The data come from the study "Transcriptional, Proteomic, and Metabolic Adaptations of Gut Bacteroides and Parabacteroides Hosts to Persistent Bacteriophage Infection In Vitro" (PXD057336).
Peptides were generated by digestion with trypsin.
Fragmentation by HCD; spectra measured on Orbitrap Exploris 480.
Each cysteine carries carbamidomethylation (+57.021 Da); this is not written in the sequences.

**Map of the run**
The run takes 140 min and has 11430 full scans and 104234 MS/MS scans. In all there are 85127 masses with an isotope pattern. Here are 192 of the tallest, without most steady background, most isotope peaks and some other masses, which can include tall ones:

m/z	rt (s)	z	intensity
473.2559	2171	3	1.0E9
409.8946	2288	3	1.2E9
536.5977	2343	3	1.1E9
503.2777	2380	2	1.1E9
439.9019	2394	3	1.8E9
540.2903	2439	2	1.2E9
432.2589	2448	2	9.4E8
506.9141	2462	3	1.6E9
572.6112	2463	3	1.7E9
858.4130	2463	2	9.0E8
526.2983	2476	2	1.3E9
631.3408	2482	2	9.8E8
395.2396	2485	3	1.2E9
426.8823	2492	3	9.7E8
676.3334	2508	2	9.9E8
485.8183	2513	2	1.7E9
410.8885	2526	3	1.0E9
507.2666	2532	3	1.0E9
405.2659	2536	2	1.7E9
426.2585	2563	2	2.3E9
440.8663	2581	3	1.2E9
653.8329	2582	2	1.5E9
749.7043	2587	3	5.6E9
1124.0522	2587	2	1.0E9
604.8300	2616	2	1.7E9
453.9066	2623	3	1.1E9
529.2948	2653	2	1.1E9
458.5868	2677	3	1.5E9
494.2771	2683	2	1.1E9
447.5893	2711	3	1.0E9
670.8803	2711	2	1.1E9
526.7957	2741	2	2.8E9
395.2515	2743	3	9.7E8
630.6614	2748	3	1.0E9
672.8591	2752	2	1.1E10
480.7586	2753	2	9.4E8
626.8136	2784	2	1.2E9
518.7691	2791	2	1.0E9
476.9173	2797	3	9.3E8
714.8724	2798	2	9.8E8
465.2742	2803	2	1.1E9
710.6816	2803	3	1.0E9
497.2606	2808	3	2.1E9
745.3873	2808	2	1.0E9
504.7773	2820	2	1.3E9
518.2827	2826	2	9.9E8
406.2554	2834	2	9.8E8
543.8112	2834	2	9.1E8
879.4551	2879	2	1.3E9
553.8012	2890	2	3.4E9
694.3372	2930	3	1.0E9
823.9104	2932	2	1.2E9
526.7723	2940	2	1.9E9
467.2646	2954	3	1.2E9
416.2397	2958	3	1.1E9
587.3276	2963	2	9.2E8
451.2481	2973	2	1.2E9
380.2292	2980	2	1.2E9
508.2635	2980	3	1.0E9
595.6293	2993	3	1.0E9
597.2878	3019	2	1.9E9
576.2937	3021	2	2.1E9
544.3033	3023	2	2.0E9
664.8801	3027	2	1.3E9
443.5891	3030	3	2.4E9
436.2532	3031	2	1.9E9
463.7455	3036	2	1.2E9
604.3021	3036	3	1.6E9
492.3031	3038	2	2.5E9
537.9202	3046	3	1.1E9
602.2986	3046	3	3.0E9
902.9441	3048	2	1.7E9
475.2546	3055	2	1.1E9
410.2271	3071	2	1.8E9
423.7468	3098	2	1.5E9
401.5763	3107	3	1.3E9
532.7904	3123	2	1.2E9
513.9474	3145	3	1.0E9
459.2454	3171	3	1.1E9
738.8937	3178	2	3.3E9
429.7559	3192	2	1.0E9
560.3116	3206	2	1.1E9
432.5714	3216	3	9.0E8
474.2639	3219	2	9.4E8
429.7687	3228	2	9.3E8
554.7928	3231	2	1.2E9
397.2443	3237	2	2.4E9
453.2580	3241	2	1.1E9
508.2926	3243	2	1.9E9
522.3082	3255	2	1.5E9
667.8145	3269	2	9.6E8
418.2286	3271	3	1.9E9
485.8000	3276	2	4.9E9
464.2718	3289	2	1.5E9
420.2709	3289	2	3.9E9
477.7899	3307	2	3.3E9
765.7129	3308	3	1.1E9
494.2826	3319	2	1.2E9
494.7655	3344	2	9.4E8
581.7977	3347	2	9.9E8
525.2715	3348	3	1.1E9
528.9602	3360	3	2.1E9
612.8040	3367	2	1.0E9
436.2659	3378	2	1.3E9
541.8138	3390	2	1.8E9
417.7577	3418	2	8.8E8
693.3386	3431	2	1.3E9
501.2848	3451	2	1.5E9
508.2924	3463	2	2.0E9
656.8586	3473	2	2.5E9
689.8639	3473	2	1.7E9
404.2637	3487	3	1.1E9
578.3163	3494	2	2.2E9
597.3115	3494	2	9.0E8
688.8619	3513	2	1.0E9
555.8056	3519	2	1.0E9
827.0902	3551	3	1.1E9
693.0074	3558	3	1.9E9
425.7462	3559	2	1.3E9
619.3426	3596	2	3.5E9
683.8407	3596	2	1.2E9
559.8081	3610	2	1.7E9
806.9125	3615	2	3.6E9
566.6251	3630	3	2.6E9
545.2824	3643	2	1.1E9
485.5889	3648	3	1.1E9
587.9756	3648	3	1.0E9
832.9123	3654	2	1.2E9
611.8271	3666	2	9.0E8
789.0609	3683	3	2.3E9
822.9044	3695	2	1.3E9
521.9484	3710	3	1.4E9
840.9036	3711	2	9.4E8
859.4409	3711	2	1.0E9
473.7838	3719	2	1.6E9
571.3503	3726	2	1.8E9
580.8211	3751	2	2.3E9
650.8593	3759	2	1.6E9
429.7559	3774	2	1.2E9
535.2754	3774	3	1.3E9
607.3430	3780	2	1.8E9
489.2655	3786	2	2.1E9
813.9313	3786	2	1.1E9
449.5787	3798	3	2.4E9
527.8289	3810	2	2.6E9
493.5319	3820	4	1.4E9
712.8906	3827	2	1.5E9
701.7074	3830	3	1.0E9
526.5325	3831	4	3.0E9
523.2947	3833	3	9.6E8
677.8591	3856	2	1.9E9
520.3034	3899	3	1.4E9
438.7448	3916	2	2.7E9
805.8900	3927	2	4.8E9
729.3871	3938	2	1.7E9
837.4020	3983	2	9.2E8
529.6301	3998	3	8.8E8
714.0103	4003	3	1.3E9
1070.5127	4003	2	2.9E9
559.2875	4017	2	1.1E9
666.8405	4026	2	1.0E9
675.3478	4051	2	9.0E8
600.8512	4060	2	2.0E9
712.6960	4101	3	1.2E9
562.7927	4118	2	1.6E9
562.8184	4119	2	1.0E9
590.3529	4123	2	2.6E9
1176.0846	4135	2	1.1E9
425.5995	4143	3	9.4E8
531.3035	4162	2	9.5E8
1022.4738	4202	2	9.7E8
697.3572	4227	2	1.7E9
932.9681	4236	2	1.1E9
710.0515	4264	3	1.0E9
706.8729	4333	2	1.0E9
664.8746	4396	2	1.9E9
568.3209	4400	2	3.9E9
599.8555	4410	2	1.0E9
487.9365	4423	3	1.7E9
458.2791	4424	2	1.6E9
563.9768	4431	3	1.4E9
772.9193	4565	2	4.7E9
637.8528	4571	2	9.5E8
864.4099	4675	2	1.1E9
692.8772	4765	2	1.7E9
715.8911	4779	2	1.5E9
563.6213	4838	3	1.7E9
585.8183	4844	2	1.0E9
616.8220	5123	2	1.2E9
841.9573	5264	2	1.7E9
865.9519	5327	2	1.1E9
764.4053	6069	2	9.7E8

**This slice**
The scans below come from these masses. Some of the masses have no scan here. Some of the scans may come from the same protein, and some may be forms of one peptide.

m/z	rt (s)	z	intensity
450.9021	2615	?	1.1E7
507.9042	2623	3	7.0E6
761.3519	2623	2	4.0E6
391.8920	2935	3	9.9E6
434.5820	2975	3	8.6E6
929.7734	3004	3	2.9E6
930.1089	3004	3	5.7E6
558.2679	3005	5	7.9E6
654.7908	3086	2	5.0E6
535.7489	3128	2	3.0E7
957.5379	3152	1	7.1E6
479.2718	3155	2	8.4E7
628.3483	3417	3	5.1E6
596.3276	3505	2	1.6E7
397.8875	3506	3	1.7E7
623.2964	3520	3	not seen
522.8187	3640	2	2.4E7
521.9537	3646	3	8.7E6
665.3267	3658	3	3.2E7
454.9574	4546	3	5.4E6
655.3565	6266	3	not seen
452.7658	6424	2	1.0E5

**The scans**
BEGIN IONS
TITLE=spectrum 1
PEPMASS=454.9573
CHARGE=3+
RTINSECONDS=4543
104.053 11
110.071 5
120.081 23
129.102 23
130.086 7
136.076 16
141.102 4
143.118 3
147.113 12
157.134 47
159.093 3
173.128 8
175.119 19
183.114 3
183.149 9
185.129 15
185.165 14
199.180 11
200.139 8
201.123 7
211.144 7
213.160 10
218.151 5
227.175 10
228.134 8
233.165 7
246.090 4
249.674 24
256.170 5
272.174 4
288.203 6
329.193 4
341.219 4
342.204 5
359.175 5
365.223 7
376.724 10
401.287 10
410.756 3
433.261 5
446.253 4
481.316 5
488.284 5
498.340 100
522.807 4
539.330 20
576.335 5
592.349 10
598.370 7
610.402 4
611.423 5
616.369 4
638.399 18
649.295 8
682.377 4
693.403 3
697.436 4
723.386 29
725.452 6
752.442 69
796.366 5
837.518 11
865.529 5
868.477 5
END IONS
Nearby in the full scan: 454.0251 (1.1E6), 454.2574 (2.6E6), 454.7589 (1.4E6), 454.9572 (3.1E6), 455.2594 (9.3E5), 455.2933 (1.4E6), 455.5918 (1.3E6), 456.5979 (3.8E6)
Matched peaks:
- 175.119: y1 +R
- 288.203: y2 +L
- 401.287: y3 +I
- 498.340: y4 +P
- 249.674: y4++
- 611.423: y5 +I
- 329.193: b3 +TAR
- 539.330: b5 +PL
- 638.399: b6 +V
- 752.442: b7 +N
- 376.724: b7++
- 865.529: b8 +I
- 481.316: y4-NH3
- 610.402: a6
- 183.149: internal PL-CO
- 185.165: internal LV-CO
- 199.180: internal IL-CO
- 200.139: internal NI-CO
- 211.144: internal PL
- 213.160: internal LV
- 227.175: internal IL
- 228.134: internal NI
Proposed peptide: TARPLVNIPILR
Confidence: 99%
Other possibilities: nothing close
Source protein: indole-3-glycerol-phosphate synthase (HMPREF2531_02903, A0A139LB22, Bacteroides intestinalis)

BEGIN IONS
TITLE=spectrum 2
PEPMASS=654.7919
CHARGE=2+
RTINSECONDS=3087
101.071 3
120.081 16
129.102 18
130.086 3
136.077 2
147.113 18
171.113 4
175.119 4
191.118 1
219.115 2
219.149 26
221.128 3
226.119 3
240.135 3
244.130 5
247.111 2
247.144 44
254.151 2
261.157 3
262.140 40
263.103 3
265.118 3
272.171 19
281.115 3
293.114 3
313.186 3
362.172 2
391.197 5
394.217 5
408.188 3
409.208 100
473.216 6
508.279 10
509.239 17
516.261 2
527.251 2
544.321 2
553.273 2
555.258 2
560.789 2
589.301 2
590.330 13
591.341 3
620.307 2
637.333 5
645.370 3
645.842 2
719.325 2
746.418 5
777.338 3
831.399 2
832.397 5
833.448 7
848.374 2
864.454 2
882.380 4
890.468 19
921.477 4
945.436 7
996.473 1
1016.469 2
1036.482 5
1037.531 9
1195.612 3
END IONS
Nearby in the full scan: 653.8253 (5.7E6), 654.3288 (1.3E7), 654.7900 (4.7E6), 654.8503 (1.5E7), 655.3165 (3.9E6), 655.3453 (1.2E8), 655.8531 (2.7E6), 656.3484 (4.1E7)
Matched peaks:
- 147.113: y1 +K
- 777.338: y6
- 848.374: y7 +A
- 945.436: y8 +P
- 473.216: y8++
- 1016.469: y9 +A
- 293.114: b2 +EY
- 129.102: y1-H2O
- 130.086: y1-NH3
- 265.118: a2
- 136.077: immonium Y
Proposed peptide: EYAPAGEEWEK
Confidence: 90%
Other possibilities: nothing close
Source protein: 3-isopropylmalate dehydratase large subunit (leuC, A0A139LUF2, Bacteroides intestinalis)
Apparently also in the isolation window: IGTFGSTTAQAVR, charge 2, m/z 654.85; its peaks: b2 171.113, y1 175.119, y5 544.321, y6 645.370, y7 746.418, y8 833.448, y9 890.468, y10 1037.531, y12 1195.612

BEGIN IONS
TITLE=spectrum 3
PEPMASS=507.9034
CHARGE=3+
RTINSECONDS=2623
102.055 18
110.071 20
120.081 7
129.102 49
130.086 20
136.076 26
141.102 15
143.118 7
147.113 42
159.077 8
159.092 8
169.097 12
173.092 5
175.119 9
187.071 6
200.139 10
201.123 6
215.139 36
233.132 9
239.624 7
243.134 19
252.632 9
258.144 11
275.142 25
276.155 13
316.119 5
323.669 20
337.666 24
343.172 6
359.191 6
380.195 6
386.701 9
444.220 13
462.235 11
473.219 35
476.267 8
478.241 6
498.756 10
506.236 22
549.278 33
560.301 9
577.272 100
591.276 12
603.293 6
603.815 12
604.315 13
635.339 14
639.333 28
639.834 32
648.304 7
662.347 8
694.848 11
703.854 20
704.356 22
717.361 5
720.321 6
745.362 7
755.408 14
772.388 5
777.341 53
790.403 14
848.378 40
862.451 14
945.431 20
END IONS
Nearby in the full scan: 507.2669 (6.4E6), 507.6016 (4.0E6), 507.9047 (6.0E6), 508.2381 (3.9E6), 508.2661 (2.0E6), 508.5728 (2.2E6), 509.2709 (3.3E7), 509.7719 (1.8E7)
Compared with scan 2, the neutral mass is about 213.12 Da heavier. The peaks in common include scan 2's y1, y6, y7, y8 and y8++. Shifted by that mass: scan 2's b2 to 506.236 (b4 here).
Matched peaks:
- 147.113: y1 +K
- 276.155: y2 +E
- 462.235: y3 +W
- 591.276: y4 +E
- 720.321: y5 +E
- 777.341: y6 +G
- 848.378: y7 +A
- 945.431: y8 +P
- 473.219: y8++
- 343.172: b3 +GRE
- 506.236: b4 +Y
- 577.272: b5 +A
- 337.666: b6++ +P
- 745.362: b7 +A
- 129.102: y1-H2O
- 130.086: y1-NH3
- 258.144: y2-H2O
- 444.220: y3-H2O
- 478.241: a4
- 549.278: a5
- 141.102: internal AP-CO
- 159.077: internal GE-CO
- 169.097: internal AP
- 187.071: internal GE
- 102.055: immonium E
- 136.076: immonium Y
- 159.092: immonium W
Proposed peptide: GREYAPAGEEWEK
Confidence: 99%
Other possibilities: nothing close
Source protein: 3-isopropylmalate dehydratase large subunit (leuC, A0A139LUF2, Bacteroides intestinalis)

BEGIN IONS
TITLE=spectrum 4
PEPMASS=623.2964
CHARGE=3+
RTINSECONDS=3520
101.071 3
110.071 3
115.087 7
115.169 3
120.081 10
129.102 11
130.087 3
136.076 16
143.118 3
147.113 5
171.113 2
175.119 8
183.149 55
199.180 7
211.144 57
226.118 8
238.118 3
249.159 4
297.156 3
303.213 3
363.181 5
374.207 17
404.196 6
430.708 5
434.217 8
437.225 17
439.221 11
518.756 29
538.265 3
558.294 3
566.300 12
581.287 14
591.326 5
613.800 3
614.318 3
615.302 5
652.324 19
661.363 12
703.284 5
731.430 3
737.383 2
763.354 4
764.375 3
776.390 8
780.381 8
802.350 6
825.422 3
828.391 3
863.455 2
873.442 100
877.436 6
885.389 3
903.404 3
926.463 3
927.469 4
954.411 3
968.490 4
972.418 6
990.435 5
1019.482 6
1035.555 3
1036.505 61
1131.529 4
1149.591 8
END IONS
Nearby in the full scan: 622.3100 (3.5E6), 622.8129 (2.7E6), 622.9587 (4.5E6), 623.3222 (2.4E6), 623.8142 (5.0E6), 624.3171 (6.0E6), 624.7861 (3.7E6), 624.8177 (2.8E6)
Matched peaks:
- 175.119: y1 +R
- 363.181: y3 +GM
- 434.217: y4 +A
- 581.287: y5 +F
- 652.324: y6 +A
- 780.381: y7 +Q
- 877.436: y8 +P
- 439.221: y8++
- 703.284: b5
- 802.350: b6 +V
- 903.404: b7 +T
- 990.435: b8 +S
- 763.354: y7-NH3
- 430.708: y8-NH3++
- 885.389: b7-H2O
- 972.418: b8-H2O
- 249.159: a2
- 297.156: internal PQA
- 101.071: immonium Q
- 110.071: immonium H
- 120.081: immonium F
- 136.076: immonium Y
Proposed peptide: LYCHEVTSPQAFAGMR selected as M+1
Confidence: 99%
Other possibilities: nothing close
Source protein: 3-isopropylmalate dehydratase large subunit (leuC, A0A139LUF2, Bacteroides intestinalis)

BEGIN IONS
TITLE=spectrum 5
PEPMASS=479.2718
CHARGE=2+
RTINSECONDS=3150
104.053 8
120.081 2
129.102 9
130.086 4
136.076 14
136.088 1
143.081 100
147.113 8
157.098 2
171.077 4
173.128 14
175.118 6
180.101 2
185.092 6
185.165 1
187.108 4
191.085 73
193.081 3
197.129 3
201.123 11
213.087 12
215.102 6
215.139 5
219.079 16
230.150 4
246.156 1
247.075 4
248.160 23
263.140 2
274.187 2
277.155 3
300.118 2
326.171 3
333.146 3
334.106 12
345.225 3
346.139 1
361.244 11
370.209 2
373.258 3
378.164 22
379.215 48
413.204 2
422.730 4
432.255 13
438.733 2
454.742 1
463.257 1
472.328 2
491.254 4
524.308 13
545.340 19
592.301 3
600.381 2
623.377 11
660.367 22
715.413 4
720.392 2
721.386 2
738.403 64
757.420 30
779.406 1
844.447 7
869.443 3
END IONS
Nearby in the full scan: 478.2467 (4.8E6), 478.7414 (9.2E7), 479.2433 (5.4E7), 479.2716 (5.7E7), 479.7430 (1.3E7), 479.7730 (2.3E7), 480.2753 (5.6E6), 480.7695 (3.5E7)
Matched peaks:
- 175.118: y1 +R
- 246.156: y2 +A
- 345.225: y3 +V
- 432.255: y4 +S
- 545.340: y5 +L
- 660.367: y6 +D
- 757.420: y7 +P
- 379.215: y7++
- 844.447: y8 +S
- 422.730: y8++
- 201.123: b2 +IS
- 413.204: b4 +PD
- 370.209: y7-H2O++
- 173.128: a2
- 300.118: internal SPD
- 326.171: internal PDL
Proposed peptide: ISPDLSVAR
Confidence: 99%
Other possibilities: nothing close
Source protein: Ribosome-binding factor A (rbfA, A0A139LJZ1, Bacteroides intestinalis)
Apparently also in the isolation window: SMDVYITK, charge 2, m/z 478.74; its peaks: y1 147.113, b2 219.079, y2 248.160, b3 334.106, y3 361.244, y4 524.308, y5 623.377, y6 738.403, y7 869.443

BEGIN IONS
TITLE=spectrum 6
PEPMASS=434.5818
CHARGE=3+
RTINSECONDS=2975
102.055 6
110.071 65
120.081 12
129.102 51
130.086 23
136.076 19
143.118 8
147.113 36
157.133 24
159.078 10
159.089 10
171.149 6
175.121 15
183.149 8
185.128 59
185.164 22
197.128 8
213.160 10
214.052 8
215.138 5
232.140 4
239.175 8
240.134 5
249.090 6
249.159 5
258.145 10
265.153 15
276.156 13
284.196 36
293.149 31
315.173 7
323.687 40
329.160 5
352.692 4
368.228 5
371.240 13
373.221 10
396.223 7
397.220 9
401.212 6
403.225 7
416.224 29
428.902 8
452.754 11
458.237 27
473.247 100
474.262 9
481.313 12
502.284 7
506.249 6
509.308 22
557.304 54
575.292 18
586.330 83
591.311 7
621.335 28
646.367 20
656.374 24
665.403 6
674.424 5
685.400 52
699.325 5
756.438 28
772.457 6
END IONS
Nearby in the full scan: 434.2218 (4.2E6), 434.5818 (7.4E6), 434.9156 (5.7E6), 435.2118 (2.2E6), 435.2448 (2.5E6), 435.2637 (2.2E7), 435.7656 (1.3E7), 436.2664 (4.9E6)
Matched peaks:
- 175.121: y1 +R
- 401.212: y3 +PE
- 458.237: y4 +G
- 557.304: y5 +V
- 656.374: y6 +V
- 397.220: y7++ +H
- 396.223: b4
- 509.308: b5 +I
- 646.367: b6 +H
- 323.687: b6++
- 373.221: b7++ +V
- 315.173: b6-NH3++
- 368.228: a4
- 481.313: a5
- 428.902: p-NH3+++
- 284.196: internal GII
- 102.055: immonium E
- 110.071: immonium H
Proposed peptide: KN[Ammonia-loss]GIIHVVGPER
Confidence: 70%
Other possibilities: nothing close
Source protein: 3-isopropylmalate dehydratase large subunit (leuC, A0A139LUF2, Bacteroides intestinalis), if the peptide is right

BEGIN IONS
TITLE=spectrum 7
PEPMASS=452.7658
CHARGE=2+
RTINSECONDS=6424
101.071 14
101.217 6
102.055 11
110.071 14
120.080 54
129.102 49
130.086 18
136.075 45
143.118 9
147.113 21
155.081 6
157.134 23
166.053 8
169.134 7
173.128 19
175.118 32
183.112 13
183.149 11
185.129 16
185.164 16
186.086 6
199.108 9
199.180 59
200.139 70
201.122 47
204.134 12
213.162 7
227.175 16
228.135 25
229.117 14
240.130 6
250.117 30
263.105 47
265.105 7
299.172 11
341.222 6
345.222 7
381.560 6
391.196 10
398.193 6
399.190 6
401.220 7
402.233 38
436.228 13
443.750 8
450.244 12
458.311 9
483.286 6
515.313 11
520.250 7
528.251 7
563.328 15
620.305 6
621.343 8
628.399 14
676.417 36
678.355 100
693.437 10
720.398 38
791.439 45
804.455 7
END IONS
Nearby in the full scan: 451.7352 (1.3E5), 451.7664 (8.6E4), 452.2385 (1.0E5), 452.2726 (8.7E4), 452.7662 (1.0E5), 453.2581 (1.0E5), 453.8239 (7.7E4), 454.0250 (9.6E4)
Matched peaks: no assignments
Proposed peptide: unknown

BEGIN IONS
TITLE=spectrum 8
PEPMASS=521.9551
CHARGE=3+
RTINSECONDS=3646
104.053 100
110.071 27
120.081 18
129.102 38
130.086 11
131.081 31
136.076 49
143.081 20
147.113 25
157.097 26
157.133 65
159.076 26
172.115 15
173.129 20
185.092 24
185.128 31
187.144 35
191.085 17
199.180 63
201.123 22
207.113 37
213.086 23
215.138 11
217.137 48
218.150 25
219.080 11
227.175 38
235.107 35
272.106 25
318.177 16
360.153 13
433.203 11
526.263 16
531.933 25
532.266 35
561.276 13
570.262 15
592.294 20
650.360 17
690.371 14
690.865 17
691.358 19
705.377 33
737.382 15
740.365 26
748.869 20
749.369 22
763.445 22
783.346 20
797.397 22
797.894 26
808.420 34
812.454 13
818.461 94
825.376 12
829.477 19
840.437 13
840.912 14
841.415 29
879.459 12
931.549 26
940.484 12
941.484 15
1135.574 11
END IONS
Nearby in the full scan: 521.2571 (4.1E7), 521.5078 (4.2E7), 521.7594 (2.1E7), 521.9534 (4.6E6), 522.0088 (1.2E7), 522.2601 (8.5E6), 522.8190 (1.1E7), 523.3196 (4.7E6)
Matched peaks:
- 650.360: y5
- 763.445: y6 +I
- 690.371: y13++
- 185.128: b2 +AL
- 526.263: b6-H2O
- 157.133: a2
- 120.081: immonium F
Proposed peptide: ALANSSSGIIAEFKR
Confidence: 60%
Other possibilities: nothing close
Source protein: indole-3-glycerol-phosphate synthase (HMPREF2531_02903, A0A139LB22, Bacteroides intestinalis), if the peptide is right
Apparently also in the isolation window: ILLINTTEK, charge 2, m/z 522.82; its peaks: y1 147.113, b2 227.175, y5 592.294, y6 705.377, y7 818.461, y8 931.549

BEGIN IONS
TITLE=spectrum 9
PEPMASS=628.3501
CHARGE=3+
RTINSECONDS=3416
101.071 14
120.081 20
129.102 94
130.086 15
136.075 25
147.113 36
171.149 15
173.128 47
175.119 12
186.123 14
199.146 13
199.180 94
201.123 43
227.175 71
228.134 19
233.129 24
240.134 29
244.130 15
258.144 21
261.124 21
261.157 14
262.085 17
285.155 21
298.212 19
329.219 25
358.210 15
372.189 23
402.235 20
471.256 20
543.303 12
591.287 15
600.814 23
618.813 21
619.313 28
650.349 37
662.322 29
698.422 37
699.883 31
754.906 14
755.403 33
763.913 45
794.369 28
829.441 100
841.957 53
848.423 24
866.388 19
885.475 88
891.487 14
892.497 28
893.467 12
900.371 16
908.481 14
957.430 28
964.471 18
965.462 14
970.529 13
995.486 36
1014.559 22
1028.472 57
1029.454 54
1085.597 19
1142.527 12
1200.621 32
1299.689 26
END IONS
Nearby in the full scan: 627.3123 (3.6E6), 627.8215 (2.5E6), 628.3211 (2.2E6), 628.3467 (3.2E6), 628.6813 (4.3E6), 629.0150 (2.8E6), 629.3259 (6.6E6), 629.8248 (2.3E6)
Matched peaks:
- 147.113: y1 +K
- 829.441: y8
- 1014.559: y10 +GK
- 1085.597: y11 +A
- 543.303: y11++
- 1200.621: y12 +D
- 600.814: y12++
- 1299.689: y13 +V
- 650.349: y13++
- 699.883: y14++ +V
- 763.913: y15++ +Q
- 841.957: y17++ +GV
- 885.475: y18++ +S
- 201.123: b2 +IS
- 258.144: b3 +G
- 129.102: y1-H2O
- 130.086: y1-NH3
- 329.219: y3-H2O
- 754.906: y15-H2O++
- 755.403: y15-NH3++
- 240.134: b3-H2O
- 908.481: b10-H2O
- 173.128: a2
- 171.149: internal VV-CO
- 186.123: internal GK
- 199.146: internal VV
- 228.134: internal VQ
- 244.130: internal SGV
- 285.155: internal GVQ
- 372.189: internal SGVQ
- 101.071: immonium Q
Proposed peptide: ISGVQVVDAGKPGDNVSIK
Confidence: 90%
Other possibilities: nothing close
Source protein: TonB-dependent receptor (DW712_18825, A0A139KPZ7, Bacteroides intestinalis)
Apparently also in the isolation window: ILAYSGLM[Oxidation]ENK, charge 2, m/z 627.82; its peaks: b2 227.175, y2 261.157, b3 298.212, y7 794.369, y8 957.430, y9 1028.472

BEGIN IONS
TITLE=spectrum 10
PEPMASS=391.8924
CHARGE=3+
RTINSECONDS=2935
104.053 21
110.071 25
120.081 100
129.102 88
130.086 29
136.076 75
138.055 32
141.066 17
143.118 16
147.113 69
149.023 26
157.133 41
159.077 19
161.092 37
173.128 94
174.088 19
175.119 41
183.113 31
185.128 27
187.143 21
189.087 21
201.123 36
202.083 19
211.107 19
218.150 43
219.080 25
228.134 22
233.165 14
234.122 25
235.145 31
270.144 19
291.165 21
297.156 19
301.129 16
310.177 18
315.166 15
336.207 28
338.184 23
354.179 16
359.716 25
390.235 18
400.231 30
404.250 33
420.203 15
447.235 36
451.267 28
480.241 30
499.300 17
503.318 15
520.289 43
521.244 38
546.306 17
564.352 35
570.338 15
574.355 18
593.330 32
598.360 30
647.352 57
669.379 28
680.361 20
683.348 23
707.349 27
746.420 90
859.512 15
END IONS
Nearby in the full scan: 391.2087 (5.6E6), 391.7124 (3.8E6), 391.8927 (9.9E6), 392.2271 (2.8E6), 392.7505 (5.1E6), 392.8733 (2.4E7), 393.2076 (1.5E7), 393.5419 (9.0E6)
Matched peaks:
- 147.113: y1 +K
- 310.177: y2 +Y
- 447.235: y3 +H
- 546.306: y4 +V
- 647.352: y5 +T
- 746.420: y6 +V
- 859.512: y7 +I
- 228.134: b2 +LN
- 315.166: b3 +S
- 129.102: y1-H2O
- 130.086: y1-NH3
- 211.107: b2-NH3
- 297.156: b3-H2O
- 338.184: internal TVH
- 110.071: immonium H
- 136.076: immonium Y
Proposed peptide: LNSIVTVHYK
Confidence: 99%
Other possibilities: nothing close
Source protein: Peptidyl-prolyl cis-trans isomerase (DWX27_20770, A0AAQ0LK52, Bacteroides intestinalis)

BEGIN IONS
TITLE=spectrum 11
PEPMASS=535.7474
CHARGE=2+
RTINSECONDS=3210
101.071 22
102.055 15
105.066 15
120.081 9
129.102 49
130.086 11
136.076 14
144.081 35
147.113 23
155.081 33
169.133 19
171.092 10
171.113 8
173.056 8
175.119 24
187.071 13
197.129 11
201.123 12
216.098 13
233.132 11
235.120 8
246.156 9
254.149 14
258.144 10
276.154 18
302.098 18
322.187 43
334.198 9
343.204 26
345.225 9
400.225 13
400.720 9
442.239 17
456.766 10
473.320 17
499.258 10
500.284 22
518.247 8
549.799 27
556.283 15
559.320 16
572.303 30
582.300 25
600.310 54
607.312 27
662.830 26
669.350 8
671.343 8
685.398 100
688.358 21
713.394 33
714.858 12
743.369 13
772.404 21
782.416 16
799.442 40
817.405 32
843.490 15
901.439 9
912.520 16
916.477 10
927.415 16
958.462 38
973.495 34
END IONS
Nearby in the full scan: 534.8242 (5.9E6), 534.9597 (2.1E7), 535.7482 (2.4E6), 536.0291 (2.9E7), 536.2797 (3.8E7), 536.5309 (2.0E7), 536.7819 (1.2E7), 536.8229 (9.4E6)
Matched peaks: no assignments
Proposed peptide: unidentified

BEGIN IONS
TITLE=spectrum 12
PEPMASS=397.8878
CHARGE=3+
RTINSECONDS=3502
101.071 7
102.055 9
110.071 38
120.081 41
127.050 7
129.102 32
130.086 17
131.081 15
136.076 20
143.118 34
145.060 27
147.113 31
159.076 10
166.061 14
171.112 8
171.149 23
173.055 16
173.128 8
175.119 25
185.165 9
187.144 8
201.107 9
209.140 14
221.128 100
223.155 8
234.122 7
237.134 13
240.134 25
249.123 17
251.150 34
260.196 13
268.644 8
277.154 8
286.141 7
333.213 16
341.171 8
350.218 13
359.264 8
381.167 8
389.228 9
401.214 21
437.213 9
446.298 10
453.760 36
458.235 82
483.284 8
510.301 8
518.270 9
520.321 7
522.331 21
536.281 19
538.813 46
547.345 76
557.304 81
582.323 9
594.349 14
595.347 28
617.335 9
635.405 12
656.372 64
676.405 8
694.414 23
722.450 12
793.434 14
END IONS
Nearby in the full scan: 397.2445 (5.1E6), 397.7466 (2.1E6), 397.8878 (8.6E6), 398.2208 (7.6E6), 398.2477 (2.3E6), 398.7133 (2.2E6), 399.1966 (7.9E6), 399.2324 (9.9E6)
Matched peaks:
- 175.119: y1 +R
- 401.214: y3 +PE
- 458.235: y4 +G
- 557.304: y5 +V
- 656.372: y6 +V
- 793.434: y7 +H
- 453.760: y8++ +I
- 510.301: y9++ +I
- 538.813: y10++ +G
- 173.055: b2 +N[Deamidated]G
- 286.141: b3 +I
- 536.281: b5 +IH
- 268.644: b5++
- 518.270: b5-H2O
- 617.335: b6-H2O
- 145.060: a2
- 350.218: internal IHV
- 102.055: immonium E
- 110.071: immonium H
Proposed peptide: N[Deamidated]GIIHVVGPER
Confidence: 99%
Other possibilities: nothing close
Source protein: 3-isopropylmalate dehydratase large subunit (leuC, A0A139LUF2, Bacteroides intestinalis)

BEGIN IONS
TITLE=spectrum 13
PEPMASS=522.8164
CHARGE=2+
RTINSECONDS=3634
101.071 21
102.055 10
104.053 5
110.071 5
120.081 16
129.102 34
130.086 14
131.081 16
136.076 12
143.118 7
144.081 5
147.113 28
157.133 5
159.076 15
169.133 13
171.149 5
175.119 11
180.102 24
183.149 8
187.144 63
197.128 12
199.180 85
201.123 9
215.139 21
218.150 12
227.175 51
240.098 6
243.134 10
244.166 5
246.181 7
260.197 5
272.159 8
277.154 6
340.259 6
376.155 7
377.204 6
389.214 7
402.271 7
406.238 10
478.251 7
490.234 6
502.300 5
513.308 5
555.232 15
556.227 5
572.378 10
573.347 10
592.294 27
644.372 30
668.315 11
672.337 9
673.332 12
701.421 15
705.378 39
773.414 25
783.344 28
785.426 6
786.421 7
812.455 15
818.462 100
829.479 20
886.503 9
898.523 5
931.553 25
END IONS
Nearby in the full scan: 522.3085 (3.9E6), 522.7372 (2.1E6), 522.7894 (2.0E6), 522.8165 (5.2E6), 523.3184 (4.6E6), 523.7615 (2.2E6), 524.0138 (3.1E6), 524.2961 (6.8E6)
Matched peaks:
- 147.113: y1 +K
- 377.204: y3 +TE
- 478.251: y4 +T
- 592.294: y5 +N
- 705.378: y6 +I
- 818.462: y7 +L
- 931.553: y8 +L
- 227.175: b2 +IL
- 340.259: b3 +L
- 898.523: b8
- 129.102: y1-H2O
- 130.086: y1-NH3
- 199.180: a2
- 102.055: immonium E
Proposed peptide: ILLINTTEK
Confidence: 99%
Other possibilities: nothing close
Source protein: Glycosyltransferase (DW712_13030, A0A414L8E3, Bacteroides intestinalis)
Apparently also in the isolation window: TLQEGIALAK, charge 2, m/z 522.31; its peaks: b2 215.139, y2 218.150, y4 402.271, y6 572.378, y7 701.421, y8 829.479

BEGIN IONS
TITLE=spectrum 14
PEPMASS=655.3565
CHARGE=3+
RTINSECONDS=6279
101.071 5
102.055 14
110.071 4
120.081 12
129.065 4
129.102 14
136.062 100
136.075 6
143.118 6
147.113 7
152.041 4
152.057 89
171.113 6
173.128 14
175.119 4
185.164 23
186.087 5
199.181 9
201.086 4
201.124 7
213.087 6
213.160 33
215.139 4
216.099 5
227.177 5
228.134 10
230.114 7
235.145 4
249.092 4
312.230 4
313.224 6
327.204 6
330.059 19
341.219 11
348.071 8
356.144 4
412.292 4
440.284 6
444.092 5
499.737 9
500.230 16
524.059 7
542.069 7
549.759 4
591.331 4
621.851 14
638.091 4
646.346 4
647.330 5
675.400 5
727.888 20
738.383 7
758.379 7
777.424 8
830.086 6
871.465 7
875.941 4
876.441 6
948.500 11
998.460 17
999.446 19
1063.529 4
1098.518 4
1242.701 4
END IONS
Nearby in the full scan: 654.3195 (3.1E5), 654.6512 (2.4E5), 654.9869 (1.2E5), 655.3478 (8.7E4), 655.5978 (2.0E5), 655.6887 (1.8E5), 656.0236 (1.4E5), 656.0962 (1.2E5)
Matched peaks: no assignments
Proposed peptide: no peptide assigned

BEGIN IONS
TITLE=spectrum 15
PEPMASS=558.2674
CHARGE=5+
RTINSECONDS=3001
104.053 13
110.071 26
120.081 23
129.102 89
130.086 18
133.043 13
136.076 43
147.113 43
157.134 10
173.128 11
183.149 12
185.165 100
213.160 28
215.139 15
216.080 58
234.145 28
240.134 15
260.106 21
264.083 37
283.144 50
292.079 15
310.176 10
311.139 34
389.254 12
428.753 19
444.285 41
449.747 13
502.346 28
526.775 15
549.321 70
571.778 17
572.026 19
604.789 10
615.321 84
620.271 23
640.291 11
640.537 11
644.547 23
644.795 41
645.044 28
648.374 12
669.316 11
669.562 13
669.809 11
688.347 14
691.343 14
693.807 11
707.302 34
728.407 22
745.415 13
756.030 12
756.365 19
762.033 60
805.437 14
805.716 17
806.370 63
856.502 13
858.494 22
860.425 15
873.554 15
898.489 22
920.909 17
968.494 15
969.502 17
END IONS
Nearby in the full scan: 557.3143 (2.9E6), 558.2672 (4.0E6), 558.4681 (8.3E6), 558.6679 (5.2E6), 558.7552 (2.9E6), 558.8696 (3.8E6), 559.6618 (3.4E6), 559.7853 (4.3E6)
Matched peaks:
- 147.113: y1 +K
- 234.145: y2 +S
- 444.285: y4 +PI
- 688.347: y6 +ED
- 898.489: y8 +PI
- 449.747: y8++
- 860.425: y15++
- 691.343: y18+++ +HNT
- 762.033: y20+++ +PD
- 805.716: y21+++ +M
- 213.160: b2 +IV
- 129.102: y1-H2O
- 130.086: y1-NH3
- 185.165: a2
- 104.053: immonium M
- 110.071: immonium H
- 133.043: immonium C(cam)
Proposed peptide: IVCMPDHNTPTHDQDKPIEDPISK
Confidence: 90%
Other possibilities: nothing close
Source protein: 3-isopropylmalate dehydratase large subunit (leuC, A0A139LUF2, Bacteroides intestinalis)

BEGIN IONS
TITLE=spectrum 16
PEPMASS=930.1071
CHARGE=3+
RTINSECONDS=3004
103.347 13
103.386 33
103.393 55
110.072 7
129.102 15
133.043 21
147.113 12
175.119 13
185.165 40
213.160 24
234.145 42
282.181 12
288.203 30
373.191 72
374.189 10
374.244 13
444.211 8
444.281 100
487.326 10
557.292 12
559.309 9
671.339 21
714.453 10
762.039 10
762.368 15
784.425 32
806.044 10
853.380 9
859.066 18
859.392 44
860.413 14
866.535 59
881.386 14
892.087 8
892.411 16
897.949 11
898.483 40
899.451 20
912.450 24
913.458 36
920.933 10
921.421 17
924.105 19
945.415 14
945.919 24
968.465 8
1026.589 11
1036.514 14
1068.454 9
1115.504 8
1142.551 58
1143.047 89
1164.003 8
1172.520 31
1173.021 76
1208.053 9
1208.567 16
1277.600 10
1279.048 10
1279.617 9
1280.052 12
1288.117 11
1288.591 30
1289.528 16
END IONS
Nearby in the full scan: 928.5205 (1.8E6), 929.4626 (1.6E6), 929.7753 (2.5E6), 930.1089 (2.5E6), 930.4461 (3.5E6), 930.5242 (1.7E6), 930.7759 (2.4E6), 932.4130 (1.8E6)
Matched peaks:
- 147.113: y1 +K
- 234.145: y2 +S
- 444.281: y4 +PI
- 559.309: y5 +D
- 898.483: y8 +PIE
- 1026.589: y9 +K
- 1036.514: y18++
- 1142.551: y20++ +PD
- 1208.053: y21++ +M
- 213.160: b2 +IV
- 373.191: b3 +C
- 853.380: b7
- 1068.454: b9 +NT
- 881.386: b15++
- 945.415: b16++ +K
- 1172.520: b20++
- 1277.600: b22++ +PI
- 129.102: y1-H2O
- 1164.003: b20-NH3++
- 185.165: a2
- 924.105: p-NH3+++
- 110.072: immonium H
- 133.043: immonium C(cam)
- 945.919: b16++ M+1
- 1143.047: y20++ M+1
- 1173.021: b20++ M+1
Proposed peptide: IVCMPDHNTPTHDQDKPIEDPISK selected as M+1
Confidence: 90%
Other possibilities: IVCMPDHNTPTHDQ[Deamidated]DKPIEDPISK (5%)
Deamidation and a 13C precursor both add about 1 Da.
Source protein: 3-isopropylmalate dehydratase large subunit (leuC, A0A139LUF2, Bacteroides intestinalis)

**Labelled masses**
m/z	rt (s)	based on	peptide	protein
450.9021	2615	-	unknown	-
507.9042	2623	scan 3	GREYAPAGEEWEK	leuC
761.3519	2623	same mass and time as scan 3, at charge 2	GREYAPAGEEWEK	leuC
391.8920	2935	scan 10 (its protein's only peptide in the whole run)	LNSIVTVHYK	Peptidyl-prolyl cis-trans isomerase (A0AAQ0LK52) (rests on one peptide)
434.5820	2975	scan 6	KN[Ammonia-loss]GIIHVVGPER (uncertain)	leuC, if the peptide is right
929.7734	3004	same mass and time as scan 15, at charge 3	IVCMPDHNTPTHDQDKPIEDPISK	leuC
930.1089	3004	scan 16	IVCMPDHNTPTHDQDKPIEDPISK selected as M+1	leuC
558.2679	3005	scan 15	IVCMPDHNTPTHDQDKPIEDPISK	leuC
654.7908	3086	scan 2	EYAPAGEEWEK	leuC
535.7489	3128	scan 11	unknown	-
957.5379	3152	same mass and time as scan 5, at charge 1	ISPDLSVAR	rbfA
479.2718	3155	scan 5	ISPDLSVAR	rbfA
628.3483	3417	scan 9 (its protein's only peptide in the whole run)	ISGVQVVDAGKPGDNVSIK	TonB-dependent receptor (A0A139KPZ7) (rests on one peptide)
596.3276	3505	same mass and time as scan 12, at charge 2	N[Deamidated]GIIHVVGPER	leuC
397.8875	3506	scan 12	N[Deamidated]GIIHVVGPER	leuC
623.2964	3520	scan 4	LYCHEVTSPQAFAGMR selected as M+1	leuC
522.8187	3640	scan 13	ILLINTTEK	Glycosyltransferase (A0A414L8E3)
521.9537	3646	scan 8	ALANSSSGIIAEFKR (uncertain)	indole-3-glycerol-phosphate synthase (A0A139LB22), if the peptide is right
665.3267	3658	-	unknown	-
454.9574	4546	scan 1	TARPLVNIPILR	indole-3-glycerol-phosphate synthase (A0A139LB22)
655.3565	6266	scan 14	unknown	-
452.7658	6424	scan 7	unknown	-

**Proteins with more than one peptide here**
- Scans 2, 3, 4, 12, 15 and 16: 5 peptides of 3-isopropylmalate dehydratase large subunit (leuC, A0A139LUF2, Bacteroides intestinalis). These scans cover residues 29-44, 56-79, 104-114 and 244-256 of its 464 residues. Scan 6 may belong here too.